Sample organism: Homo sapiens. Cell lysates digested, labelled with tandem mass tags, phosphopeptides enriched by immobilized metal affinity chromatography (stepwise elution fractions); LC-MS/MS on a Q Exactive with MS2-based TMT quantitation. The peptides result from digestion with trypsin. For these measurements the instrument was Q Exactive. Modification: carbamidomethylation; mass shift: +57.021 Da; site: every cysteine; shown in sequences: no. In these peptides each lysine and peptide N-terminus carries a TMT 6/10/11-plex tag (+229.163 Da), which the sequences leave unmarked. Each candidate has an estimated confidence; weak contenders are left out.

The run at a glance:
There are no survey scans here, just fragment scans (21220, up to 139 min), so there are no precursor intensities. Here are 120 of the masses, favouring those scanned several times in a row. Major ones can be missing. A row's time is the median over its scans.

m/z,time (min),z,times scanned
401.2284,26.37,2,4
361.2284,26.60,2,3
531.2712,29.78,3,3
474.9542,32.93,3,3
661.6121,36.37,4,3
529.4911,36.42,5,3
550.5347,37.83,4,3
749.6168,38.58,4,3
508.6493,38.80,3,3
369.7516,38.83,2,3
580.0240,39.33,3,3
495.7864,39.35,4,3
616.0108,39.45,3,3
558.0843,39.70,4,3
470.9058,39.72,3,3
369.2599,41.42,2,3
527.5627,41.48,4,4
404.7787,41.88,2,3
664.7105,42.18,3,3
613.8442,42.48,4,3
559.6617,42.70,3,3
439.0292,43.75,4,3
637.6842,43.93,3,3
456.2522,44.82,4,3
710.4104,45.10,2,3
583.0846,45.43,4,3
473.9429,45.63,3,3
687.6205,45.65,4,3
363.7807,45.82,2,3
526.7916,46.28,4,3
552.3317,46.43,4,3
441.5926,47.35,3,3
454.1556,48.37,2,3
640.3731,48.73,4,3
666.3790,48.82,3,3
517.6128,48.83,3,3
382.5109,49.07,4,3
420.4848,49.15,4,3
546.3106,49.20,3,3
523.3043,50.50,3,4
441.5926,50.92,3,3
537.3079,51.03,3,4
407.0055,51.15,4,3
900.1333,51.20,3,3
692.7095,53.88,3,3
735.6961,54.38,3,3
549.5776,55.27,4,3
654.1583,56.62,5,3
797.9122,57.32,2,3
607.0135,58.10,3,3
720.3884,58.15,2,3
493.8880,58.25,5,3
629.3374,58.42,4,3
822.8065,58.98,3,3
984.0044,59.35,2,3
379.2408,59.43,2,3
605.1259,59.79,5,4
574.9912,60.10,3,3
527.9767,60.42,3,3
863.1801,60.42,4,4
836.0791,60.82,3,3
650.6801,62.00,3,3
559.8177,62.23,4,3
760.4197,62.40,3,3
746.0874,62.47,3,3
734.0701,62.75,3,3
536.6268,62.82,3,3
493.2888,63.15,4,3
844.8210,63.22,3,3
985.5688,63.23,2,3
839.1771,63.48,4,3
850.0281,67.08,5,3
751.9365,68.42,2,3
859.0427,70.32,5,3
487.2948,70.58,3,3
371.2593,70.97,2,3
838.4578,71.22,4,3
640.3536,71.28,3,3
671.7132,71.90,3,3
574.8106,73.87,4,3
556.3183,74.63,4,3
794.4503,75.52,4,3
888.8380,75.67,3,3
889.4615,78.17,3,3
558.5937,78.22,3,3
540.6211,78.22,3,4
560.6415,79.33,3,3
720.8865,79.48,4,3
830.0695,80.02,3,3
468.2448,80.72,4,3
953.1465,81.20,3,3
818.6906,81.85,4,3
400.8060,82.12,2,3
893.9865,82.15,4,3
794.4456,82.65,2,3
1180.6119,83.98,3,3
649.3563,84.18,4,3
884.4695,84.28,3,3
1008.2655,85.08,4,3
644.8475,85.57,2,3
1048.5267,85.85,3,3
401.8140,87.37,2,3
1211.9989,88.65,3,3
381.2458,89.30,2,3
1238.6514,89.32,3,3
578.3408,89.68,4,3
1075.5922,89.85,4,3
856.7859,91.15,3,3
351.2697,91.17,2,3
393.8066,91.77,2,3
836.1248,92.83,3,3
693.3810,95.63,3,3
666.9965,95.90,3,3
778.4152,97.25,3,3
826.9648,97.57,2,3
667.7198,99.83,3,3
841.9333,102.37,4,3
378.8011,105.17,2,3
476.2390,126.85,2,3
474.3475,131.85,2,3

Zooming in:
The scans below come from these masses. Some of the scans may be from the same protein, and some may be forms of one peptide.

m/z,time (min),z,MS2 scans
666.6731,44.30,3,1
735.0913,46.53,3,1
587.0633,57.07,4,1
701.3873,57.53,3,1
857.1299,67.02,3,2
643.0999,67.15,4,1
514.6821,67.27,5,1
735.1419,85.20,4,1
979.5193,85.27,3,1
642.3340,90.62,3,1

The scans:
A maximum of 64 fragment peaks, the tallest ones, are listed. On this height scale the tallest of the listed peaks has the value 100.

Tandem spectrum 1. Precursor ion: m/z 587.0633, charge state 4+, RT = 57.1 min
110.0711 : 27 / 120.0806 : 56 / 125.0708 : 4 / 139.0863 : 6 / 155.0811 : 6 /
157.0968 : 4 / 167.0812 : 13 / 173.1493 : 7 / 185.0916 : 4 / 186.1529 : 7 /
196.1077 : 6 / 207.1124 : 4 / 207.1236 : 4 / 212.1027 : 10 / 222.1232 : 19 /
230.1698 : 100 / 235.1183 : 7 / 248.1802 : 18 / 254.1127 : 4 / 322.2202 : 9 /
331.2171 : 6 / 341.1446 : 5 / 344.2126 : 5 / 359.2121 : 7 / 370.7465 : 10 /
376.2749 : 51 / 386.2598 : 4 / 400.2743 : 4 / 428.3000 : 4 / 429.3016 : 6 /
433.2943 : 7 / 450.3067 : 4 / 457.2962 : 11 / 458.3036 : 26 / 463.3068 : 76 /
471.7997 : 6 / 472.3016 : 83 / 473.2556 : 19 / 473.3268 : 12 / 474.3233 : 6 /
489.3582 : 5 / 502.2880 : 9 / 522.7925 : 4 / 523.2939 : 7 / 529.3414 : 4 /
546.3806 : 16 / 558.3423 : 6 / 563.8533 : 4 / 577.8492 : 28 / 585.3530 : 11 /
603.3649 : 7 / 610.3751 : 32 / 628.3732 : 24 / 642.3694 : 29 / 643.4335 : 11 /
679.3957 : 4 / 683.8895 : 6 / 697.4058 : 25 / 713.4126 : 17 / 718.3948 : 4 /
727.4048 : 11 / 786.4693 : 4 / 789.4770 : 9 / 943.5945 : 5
Fragment assignments: [(376.27, "y1+ +K"), (463.31, "y2+ +S"), (610.38, "y3+ +F"), (697.41, "y4+ +S"), (359.21, "b1+ +E"), (473.26, "b2+ +N"), (943.59, "b4+ +IK"), (472.30, "b4++"), (577.85, "b6++ +PN"), (642.37, "b7++ +E"), (679.40, "y4-H2O+"), (683.89, "b8-H3PO4++"), (727.40, "b9-H3PO4++"), (331.22, "a1+"), (558.34, "a3+"), (157.10, "int(SP-CO)"), (167.08, "int(SP-H2O)"), (185.09, "int(SP)"), (212.10, "int(PN)"), (341.14, "int(PNE)"), (120.08, "Imm-F"), (230.17, "tag ion")]
Peptide call: ENIKPNET(+79.97)SPSFSK
Confidence in the match: 0.55
Close rivals: ENIKPNETS(+79.97)PSFSK 0.40
The doubt is over which residue is modified.
Source protein: Ataxin-2 (ATXN2, Q99700)

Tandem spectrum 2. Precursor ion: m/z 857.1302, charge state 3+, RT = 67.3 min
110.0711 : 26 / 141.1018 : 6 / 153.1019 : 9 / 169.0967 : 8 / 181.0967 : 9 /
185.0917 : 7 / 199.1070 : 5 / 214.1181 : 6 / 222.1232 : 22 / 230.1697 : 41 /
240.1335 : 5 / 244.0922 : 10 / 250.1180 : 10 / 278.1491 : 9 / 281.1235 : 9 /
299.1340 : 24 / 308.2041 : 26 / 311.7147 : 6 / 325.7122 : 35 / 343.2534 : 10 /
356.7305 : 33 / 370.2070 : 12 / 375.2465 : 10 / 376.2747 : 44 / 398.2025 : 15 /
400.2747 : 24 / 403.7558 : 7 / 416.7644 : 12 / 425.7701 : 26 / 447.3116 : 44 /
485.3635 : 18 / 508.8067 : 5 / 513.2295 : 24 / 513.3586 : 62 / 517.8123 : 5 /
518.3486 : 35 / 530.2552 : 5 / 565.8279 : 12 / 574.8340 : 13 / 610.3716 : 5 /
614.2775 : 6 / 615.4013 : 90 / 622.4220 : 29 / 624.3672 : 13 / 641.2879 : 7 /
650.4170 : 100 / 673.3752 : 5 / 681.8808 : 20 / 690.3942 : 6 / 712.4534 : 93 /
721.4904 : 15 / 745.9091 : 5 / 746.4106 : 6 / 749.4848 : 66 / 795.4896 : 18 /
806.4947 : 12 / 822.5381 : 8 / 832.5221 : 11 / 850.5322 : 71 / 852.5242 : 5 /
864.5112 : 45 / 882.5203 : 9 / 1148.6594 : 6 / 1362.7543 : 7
Fragment assignments: [(376.27, "y1+ +K"), (447.31, "y2+ +A"), (518.35, "y3+ +A"), (615.40, "y4+ +P"), (308.20, "y4++"), (712.45, "y5+ +P"), (356.73, "y5++"), (343.25, "b1+ +L"), (400.27, "b2+ +G"), (513.36, "b3+ +L"), (650.42, "b4+ +H"), (325.71, "b4++"), (749.48, "b5+ +V"), (375.25, "b5++"), (850.53, "b6+ +T"), (425.77, "b6++"), (517.81, "b8++ +PS"), (1148.66, "b9+ +N"), (574.83, "b9++"), (624.37, "b10++ +V"), (1362.75, "b11+ +D"), (681.88, "b11++"), (745.91, "b12++ +Q"), (795.49, "y6-H3PO4+"), (882.52, "y7-H3PO4+"), (832.52, "b6-H2O+"), (416.76, "b6-H2O++"), (508.81, "b8-H2O++"), (565.83, "b9-H2O++"), (485.36, "a3+"), (622.42, "a4+"), (721.49, "a5+"), (822.54, "a6+"), (141.10, "int(PA-CO)"), (169.10, "int(PA)"), (181.10, "int(TP-H2O)"), (185.09, "int(PS)"), (199.11, "int(TP)"), (214.12, "int(NV)"), (240.13, "int(PAA)"), (244.09, "int(DQ)"), (281.12, "int(PSN-H2O)"), (299.13, "int(PSN)"), (398.20, "int(PSNV)"), (513.23, "int(PSNVD)"), (641.29, "int(PSNVDQ)"), (110.07, "Imm-H"), (230.17, "tag ion"), (746.41, "b12++ iso1")]
Peptide call: LGLHVTPSNVDQVST(+79.97)PPAAK
Confidence in the match: 0.95
Close rivals: LGLHVTPSNVDQVS(+79.97)TPPAAK 0.05
The doubt is over which residue is modified.
Source protein: Bromodomain adjacent to zinc finger domain protein 1A (BAZ1A, Q9NRL2)

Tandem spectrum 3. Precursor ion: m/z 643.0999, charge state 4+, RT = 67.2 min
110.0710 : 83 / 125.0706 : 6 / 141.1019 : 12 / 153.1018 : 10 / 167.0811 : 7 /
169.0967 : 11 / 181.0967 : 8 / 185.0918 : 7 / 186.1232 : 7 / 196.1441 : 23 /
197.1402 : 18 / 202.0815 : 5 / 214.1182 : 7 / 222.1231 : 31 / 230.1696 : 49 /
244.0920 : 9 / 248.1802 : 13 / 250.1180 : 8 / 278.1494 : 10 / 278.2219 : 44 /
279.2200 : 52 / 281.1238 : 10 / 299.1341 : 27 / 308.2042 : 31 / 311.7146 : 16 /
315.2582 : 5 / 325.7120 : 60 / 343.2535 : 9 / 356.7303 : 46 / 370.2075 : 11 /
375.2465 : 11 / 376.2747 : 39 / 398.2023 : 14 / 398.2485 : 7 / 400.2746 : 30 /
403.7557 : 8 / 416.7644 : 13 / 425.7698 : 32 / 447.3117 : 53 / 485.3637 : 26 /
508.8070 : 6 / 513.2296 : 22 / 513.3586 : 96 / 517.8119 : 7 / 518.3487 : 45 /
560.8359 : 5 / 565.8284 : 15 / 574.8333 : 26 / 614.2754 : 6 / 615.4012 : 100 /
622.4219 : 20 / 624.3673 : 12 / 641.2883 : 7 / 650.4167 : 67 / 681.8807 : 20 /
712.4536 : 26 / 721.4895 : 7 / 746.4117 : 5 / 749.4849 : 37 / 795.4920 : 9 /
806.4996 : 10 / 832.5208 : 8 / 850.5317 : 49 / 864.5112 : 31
Same neutral mass as scan 2, at another charge and at about the same time. Shared peaks include scan 2's b11++, y1+, y2+, y3+, y4+, y4++, y5+ and y5++.
Fragment assignments: [(376.27, "y1+ +K"), (447.31, "y2+ +A"), (518.35, "y3+ +A"), (615.40, "y4+ +P"), (308.20, "y4++"), (712.45, "y5+ +P"), (356.73, "y5++"), (343.25, "b1+ +L"), (400.27, "b2+ +G"), (513.36, "b3+ +L"), (650.42, "b4+ +H"), (325.71, "b4++"), (749.48, "b5+ +V"), (375.25, "b5++"), (850.53, "b6+ +T"), (425.77, "b6++"), (517.81, "b8++ +PS"), (574.83, "b9++ +N"), (624.37, "b10++ +V"), (681.88, "b11++ +D"), (795.49, "y6-H3PO4+"), (398.25, "y6-H3PO4++"), (832.52, "b6-H2O+"), (416.76, "b6-H2O++"), (508.81, "b8-H2O++"), (565.83, "b9-H2O++"), (315.26, "a1+"), (485.36, "a3+"), (622.42, "a4+"), (721.49, "a5+"), (141.10, "int(PA-CO)"), (167.08, "int(PS-H2O)"), (169.10, "int(PA)"), (185.09, "int(PS)"), (186.12, "int(NV-CO)"), (202.08, "int(SN)"), (214.12, "int(NV)"), (244.09, "int(DQ)"), (281.12, "int(PSN-H2O)"), (299.13, "int(PSN)"), (398.20, "int(PSNV)"), (513.23, "int(PSNVD)"), (641.29, "int(PSNVDQ)"), (110.07, "Imm-H"), (230.17, "tag ion")]
Peptide call: LGLHVTPSNVDQVST(+79.97)PPAAK
Confidence in the match: 0.90
Close rivals: LGLHVTPSNVDQVS(+79.97)TPPAAK 0.05
The doubt is over which residue is modified.
Source protein: Bromodomain adjacent to zinc finger domain protein 1A (BAZ1A, Q9NRL2)

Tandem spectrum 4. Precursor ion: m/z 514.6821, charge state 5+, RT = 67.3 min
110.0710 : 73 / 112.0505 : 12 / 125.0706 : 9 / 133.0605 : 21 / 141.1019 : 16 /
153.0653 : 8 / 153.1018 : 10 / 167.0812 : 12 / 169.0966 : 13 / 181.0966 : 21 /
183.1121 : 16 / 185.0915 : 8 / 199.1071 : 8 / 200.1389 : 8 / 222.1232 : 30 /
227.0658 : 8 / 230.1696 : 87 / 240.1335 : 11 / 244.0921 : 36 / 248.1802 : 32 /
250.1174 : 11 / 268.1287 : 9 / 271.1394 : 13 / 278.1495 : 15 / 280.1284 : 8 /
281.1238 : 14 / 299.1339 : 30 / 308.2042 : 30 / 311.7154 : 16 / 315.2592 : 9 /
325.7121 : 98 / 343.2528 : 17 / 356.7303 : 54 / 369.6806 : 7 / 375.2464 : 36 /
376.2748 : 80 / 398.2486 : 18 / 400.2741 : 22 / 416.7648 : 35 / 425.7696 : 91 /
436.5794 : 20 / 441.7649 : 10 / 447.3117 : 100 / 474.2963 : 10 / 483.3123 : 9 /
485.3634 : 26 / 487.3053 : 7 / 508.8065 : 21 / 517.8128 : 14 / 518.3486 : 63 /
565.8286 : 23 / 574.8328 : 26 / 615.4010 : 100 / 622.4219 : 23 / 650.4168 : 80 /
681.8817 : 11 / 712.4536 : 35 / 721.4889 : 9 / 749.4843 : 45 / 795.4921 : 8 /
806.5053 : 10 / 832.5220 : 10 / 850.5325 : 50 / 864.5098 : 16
The same neutral mass as scan 3, at another charge and at about the same time. Recurring here: that scan's b11++, y1+, y2+, y3+, y4+, y4++, y5+ and y5++.
Fragment assignments: [(376.27, "y1+ +K"), (447.31, "y2+ +A"), (518.35, "y3+ +A"), (615.40, "y4+ +P"), (308.20, "y4++"), (712.45, "y5+ +P"), (356.73, "y5++"), (343.25, "b1+ +L"), (400.27, "b2+ +G"), (650.42, "b4+ +LH"), (325.71, "b4++"), (749.48, "b5+ +V"), (375.25, "b5++"), (850.53, "b6+ +T"), (425.77, "b6++"), (474.30, "b7++ +P"), (517.81, "b8++ +S"), (574.83, "b9++ +N"), (681.88, "b11++ +VD"), (795.49, "y6-H3PO4+"), (398.25, "y6-H3PO4++"), (441.76, "y7-H3PO4++"), (832.52, "b6-H2O+"), (416.76, "b6-H2O++"), (508.81, "b8-H2O++"), (565.83, "b9-H2O++"), (315.26, "a1+"), (485.36, "a3+"), (622.42, "a4+"), (721.49, "a5+"), (141.10, "int(PA-CO)"), (167.08, "int(PS-H2O)"), (169.10, "int(PA)"), (181.10, "int(TP-H2O)"), (185.09, "int(PS)"), (199.11, "int(TP)"), (240.13, "int(PAA)"), (244.09, "int(DQ)"), (281.12, "int(PSN-H2O)"), (299.13, "int(PSN)"), (110.07, "Imm-H"), (230.17, "tag ion")]
Peptide call: LGLHVTPSNVDQVST(+79.97)PPAAK
Confidence in the match: 0.95
Source protein: Bromodomain adjacent to zinc finger domain protein 1A (BAZ1A, Q9NRL2)

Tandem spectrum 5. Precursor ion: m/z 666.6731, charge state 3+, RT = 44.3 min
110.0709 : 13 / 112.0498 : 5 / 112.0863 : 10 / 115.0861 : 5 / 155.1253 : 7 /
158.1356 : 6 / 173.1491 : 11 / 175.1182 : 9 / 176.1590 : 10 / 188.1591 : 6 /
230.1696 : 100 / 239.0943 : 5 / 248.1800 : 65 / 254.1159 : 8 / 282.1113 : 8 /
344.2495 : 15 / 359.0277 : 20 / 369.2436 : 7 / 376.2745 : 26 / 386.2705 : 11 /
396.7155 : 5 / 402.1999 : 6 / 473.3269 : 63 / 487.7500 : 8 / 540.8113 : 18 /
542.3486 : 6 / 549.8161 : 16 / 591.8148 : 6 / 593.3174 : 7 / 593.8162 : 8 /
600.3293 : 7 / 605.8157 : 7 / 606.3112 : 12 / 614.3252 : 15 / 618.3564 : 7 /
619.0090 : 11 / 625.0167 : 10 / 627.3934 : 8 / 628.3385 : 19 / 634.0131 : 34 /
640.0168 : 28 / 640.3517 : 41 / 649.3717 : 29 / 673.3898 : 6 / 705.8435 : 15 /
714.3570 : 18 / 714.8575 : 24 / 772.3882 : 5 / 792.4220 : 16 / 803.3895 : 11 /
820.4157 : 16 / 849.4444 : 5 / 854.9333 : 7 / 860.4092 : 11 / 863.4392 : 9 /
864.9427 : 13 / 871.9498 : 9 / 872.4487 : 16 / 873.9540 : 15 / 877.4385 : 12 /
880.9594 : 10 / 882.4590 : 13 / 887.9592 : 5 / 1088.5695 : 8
Fragment assignments: [(376.27, "y1+ +K"), (473.33, "y2+ +P"), (386.27, "b1+ +R"), (820.42, "b5+"), (877.44, "b6+ +G"), (487.75, "b7++ +P"), (614.33, "b9++ +PR"), (542.35, "y3-H3PO4+"), (673.39, "y4-H3PO4+"), (540.81, "y8-H3PO4++"), (803.39, "b5-NH3+"), (402.20, "b5-NH3++"), (860.41, "b6-NH3+"), (605.82, "b9-NH3++"), (714.36, "b11-H3PO4++"), (792.42, "a5+"), (849.44, "a6+"), (634.01, "precursor-H3PO4+++"), (112.09, "Imm-R-NH3"), (230.17, "tag ion"), (714.86, "b11-H3PO4++ iso1")]
Peptide call: RMSSEGPPRMS(+79.97)PK
Confidence in the match: 0.99
Source protein: Ataxin-2 (ATXN2, Q99700)

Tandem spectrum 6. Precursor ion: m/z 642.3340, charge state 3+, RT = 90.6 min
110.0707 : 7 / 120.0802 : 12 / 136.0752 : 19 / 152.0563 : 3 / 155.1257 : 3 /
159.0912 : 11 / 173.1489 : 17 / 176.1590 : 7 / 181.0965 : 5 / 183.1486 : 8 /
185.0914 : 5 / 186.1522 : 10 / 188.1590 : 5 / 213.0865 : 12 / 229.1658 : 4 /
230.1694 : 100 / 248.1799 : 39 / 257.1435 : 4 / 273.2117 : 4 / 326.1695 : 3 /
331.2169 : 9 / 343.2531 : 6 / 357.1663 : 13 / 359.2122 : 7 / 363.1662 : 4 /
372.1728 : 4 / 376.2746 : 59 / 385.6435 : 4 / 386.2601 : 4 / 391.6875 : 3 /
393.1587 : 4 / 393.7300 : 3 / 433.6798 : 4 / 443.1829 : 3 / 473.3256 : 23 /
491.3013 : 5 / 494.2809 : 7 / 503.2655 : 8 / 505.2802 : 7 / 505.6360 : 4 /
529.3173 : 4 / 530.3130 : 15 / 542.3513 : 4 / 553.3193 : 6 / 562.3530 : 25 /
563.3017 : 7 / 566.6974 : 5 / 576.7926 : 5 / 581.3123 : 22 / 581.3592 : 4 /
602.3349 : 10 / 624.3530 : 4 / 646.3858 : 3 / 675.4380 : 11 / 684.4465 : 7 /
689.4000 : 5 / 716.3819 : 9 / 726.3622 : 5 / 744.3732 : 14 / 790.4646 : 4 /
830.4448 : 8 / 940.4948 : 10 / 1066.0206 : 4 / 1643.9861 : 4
Fragment assignments: [(376.27, "y1+ +K"), (562.35, "y2+ +W"), (675.44, "y3+ +L"), (790.46, "y4+ +D"), (331.22, "b1+ +T"), (494.28, "b2+ +Y"), (581.31, "b3+ +S"), (744.37, "b4+ +Y"), (563.30, "b3-H2O+"), (726.36, "b4-H2O+"), (940.49, "b6-H3PO4+"), (553.32, "a3+"), (716.38, "a4+"), (326.17, "int(PDL)"), (136.08, "Imm-Y"), (159.09, "Imm-W"), (230.17, "tag ion")]
Peptide call: TYSYLT(+79.97)PDLWK
Confidence in the match: 0.99
Source protein: Small ribosomal subunit protein uS5 (RPS2, P15880)

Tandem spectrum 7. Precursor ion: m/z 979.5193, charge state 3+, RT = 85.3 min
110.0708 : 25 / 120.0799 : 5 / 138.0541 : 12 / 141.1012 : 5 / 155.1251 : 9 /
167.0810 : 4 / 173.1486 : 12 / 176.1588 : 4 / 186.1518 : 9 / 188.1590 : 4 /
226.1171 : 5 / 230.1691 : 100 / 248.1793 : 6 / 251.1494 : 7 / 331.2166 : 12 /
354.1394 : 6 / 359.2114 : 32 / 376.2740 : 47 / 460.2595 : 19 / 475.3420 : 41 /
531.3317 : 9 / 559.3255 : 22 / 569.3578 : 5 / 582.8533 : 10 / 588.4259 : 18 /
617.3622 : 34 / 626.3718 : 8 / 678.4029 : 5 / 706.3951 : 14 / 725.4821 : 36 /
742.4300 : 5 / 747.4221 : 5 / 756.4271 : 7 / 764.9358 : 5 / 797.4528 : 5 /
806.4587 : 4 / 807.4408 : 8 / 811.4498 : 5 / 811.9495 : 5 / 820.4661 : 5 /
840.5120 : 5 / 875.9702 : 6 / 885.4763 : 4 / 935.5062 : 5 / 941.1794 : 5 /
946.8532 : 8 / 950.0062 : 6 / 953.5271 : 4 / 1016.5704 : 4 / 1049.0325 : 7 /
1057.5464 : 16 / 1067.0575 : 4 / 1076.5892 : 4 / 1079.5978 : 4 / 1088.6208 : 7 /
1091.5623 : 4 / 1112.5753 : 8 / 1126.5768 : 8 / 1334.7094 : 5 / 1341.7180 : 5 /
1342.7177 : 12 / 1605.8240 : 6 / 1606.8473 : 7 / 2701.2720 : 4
Fragment assignments: [(376.27, "y1+ +K"), (475.34, "y2+ +V"), (588.43, "y3+ +L"), (725.48, "y4+ +H"), (840.51, "y5+ +D"), (1088.62, "y7+ +FT"), (359.21, "b1+ +E"), (460.26, "b2+ +T"), (559.33, "b3+ +V"), (706.40, "b4+ +F"), (807.44, "b5+ +T"), (582.85, "b6++ +K"), (1016.57, "y13-H3PO4++"), (617.36, "b7-H3PO4++"), (747.42, "b9-H3PO4++"), (811.45, "b10-H3PO4++"), (875.97, "b11-H3PO4++"), (1057.55, "b14-H3PO4++"), (331.22, "a1+"), (531.33, "a3+"), (678.40, "a4+"), (946.85, "precursor-H3PO4+++"), (251.15, "int(HL)"), (354.14, "int(TDH)"), (110.07, "Imm-H"), (120.08, "Imm-F"), (230.17, "tag ion"), (811.95, "b10-H3PO4++ iso1")]
Peptide call: ETVFTKS(+79.97)PYQEFTDHLVK
Confidence in the match: 0.99
Source protein: Small ribosomal subunit protein uS5 (RPS2, P15880)

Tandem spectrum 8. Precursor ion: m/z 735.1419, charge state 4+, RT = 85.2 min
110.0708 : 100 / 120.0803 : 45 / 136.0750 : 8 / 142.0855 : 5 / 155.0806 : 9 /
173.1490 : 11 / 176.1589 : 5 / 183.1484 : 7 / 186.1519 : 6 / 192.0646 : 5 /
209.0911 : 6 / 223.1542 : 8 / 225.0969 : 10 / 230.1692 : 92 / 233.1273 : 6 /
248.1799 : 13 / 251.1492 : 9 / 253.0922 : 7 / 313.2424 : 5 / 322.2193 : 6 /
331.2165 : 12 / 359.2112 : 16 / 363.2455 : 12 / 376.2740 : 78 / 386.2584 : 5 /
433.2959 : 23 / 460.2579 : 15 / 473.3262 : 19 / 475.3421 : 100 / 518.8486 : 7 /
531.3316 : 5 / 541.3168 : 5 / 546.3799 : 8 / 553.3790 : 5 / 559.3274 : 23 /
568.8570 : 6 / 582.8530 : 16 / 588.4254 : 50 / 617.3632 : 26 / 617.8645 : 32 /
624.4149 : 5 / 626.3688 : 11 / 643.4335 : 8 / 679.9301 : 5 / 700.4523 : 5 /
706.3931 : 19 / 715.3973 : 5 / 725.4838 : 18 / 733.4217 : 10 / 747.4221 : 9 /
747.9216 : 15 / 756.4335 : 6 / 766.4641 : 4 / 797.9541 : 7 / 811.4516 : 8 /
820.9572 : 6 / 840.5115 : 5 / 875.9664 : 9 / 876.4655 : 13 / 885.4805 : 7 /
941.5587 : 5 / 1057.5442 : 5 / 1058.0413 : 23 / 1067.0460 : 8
Fragment assignments: [(376.27, "y1+ +K"), (475.34, "y2+ +V"), (588.43, "y3+ +L"), (725.48, "y4+ +H"), (363.25, "y4++"), (840.51, "y5+ +D"), (941.56, "y6+ +T"), (359.21, "b1+ +E"), (460.26, "b2+ +T"), (559.33, "b3+ +V"), (706.39, "b4+ +F"), (582.85, "b6++ +TK"), (541.32, "b3-H2O+"), (617.36, "b7-H3PO4++"), (747.42, "b9-H3PO4++"), (811.45, "b10-H3PO4++"), (875.97, "b11-H3PO4++"), (1057.54, "b14-H3PO4++"), (331.22, "a1+"), (531.33, "a3+"), (223.15, "int(HL-CO)"), (225.10, "int(DH-CO)"), (251.15, "int(HL)"), (253.09, "int(DH)"), (110.07, "Imm-H"), (120.08, "Imm-F"), (136.08, "Imm-Y"), (230.17, "tag ion"), (617.86, "b7-H3PO4++ iso1"), (747.92, "b9-H3PO4++ iso1"), (876.47, "b11-H3PO4++ iso1"), (1058.04, "b14-H3PO4++ iso1")]
Peptide call: ETVFTKS(+79.97)PYQEFTDHLVK with an M+1 precursor
Confidence in the match: 0.98
Source protein: Small ribosomal subunit protein uS5 (RPS2, P15880)

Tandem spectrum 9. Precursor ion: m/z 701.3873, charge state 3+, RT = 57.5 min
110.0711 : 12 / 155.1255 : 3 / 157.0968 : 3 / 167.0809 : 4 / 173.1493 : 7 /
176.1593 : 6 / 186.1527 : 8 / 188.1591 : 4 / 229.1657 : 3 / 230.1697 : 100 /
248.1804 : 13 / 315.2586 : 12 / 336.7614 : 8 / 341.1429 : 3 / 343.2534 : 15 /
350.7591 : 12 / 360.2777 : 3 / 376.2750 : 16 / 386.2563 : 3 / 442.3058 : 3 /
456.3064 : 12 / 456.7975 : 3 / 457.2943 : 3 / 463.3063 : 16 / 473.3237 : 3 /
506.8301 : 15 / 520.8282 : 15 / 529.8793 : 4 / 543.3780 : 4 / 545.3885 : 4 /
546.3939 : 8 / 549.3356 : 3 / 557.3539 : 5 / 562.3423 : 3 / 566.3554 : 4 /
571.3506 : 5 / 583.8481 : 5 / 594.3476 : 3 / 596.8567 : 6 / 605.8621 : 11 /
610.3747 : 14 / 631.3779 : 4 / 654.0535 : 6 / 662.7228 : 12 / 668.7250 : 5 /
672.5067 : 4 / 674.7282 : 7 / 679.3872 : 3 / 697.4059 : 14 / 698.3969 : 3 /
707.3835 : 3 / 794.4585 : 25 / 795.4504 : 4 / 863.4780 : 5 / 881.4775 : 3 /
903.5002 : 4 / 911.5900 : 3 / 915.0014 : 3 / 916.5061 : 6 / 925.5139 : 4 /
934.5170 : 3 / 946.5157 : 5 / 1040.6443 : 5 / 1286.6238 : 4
Fragment assignments: [(376.28, "y1+ +K"), (463.31, "y2+ +S"), (610.37, "y3+ +F"), (697.41, "y4+ +S"), (794.46, "y5+ +P"), (343.25, "b1+ +I"), (350.76, "b2++ +K"), (456.31, "b4++ +PN"), (1040.64, "b5+ +E"), (520.83, "b5++"), (571.35, "b6++ +T"), (863.48, "y6-H3PO4+"), (562.34, "b6-H2O++"), (605.86, "b7-H3PO4++"), (315.26, "a1+"), (668.73, "precursor-H3PO4+++"), (341.14, "int(PNE)"), (698.40, "int(KPNE)"), (230.17, "tag ion")]
Peptide call: IKPNETS(+79.97)PSFSK
Confidence in the match: 0.95
Source protein: Ataxin-2 (ATXN2, Q99700)

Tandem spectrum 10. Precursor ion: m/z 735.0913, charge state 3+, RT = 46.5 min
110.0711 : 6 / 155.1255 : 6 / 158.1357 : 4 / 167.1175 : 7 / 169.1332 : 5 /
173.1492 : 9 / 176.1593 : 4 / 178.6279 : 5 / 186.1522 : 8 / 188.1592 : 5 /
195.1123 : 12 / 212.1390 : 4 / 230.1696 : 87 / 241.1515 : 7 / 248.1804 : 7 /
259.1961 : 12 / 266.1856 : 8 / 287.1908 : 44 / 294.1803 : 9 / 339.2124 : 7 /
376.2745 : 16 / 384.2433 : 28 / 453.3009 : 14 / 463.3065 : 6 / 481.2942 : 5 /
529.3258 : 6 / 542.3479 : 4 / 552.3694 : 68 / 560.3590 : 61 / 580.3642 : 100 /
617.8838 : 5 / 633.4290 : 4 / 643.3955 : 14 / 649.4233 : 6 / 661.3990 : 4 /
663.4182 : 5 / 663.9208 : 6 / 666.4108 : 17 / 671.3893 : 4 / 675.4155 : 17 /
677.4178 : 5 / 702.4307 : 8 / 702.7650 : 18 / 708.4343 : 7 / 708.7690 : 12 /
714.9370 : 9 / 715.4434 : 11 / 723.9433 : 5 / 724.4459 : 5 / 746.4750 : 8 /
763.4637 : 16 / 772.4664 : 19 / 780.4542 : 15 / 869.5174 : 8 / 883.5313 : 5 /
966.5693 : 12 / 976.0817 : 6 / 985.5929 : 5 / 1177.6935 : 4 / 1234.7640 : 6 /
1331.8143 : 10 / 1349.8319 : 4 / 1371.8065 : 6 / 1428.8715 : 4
Fragment assignments: [(376.27, "y1+ +K"), (463.31, "y2+ +S"), (560.36, "y3+ +P"), (287.19, "b1+ +G"), (384.24, "b2+ +P"), (481.29, "b3+ +P"), (580.36, "b4+ +V"), (677.42, "b5+ +P"), (663.42, "b9++"), (542.35, "y3-H2O+"), (643.40, "y4-H3PO4+"), (780.45, "y5-H3PO4+"), (1234.76, "y7-H3PO4+"), (617.88, "y7-H3PO4++"), (1331.81, "y8-H3PO4+"), (666.41, "y8-H3PO4++"), (1428.87, "y9-H3PO4+"), (714.94, "y9-H3PO4++"), (763.46, "y10-H3PO4++"), (259.20, "a1+"), (453.30, "a3+"), (552.37, "a4+"), (649.42, "a5+"), (702.43, "precursor-H3PO4+++"), (167.12, "int(PP-CO)"), (195.11, "int(PP)"), (294.18, "int(PPV)"), (746.48, "int(PPPPK)"), (883.53, "int(PPPPKH)"), (110.07, "Imm-H"), (230.17, "tag ion"), (663.92, "b9++ iso1"), (702.77, "precursor-H3PO4+++ iso1"), (715.44, "y9-H3PO4++ iso1")]
Peptide call: GPPVPPPPKHT(+79.97)PSK
Confidence in the match: 0.99
Source protein: Myc box-dependent-interacting protein 1 (BIN1, O00499)

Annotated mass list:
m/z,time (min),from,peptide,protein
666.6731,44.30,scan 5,RMSSEGPPRMS(+79.97)PK,ATXN2
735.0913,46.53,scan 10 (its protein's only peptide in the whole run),GPPVPPPPKHT(+79.97)PSK,BIN1 (rests on one peptide)
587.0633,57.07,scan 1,ENIKPNET(+79.97)SPSFSK (site uncertain),ATXN2
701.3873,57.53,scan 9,IKPNETS(+79.97)PSFSK,ATXN2
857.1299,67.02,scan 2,LGLHVTPSNVDQVST(+79.97)PPAAK (site uncertain),BAZ1A
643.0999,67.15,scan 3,LGLHVTPSNVDQVST(+79.97)PPAAK (site uncertain),BAZ1A
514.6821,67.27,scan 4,LGLHVTPSNVDQVST(+79.97)PPAAK,BAZ1A
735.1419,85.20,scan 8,ETVFTKS(+79.97)PYQEFTDHLVK with an M+1 precursor,RPS2
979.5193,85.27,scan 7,ETVFTKS(+79.97)PYQEFTDHLVK,RPS2
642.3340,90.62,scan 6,TYSYLT(+79.97)PDLWK,RPS2

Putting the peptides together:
- Scans 1, 5 and 9: 3 peptides of Ataxin-2 (ATXN2, Q99700). These scans cover residues 614-626 and 764-777 of its 1313 residues.
- Scans 6, 7 and 8: 2 peptides of Small ribosomal subunit protein uS5 (RPS2, P15880). These scans cover residues 247-275 of its 293 residues.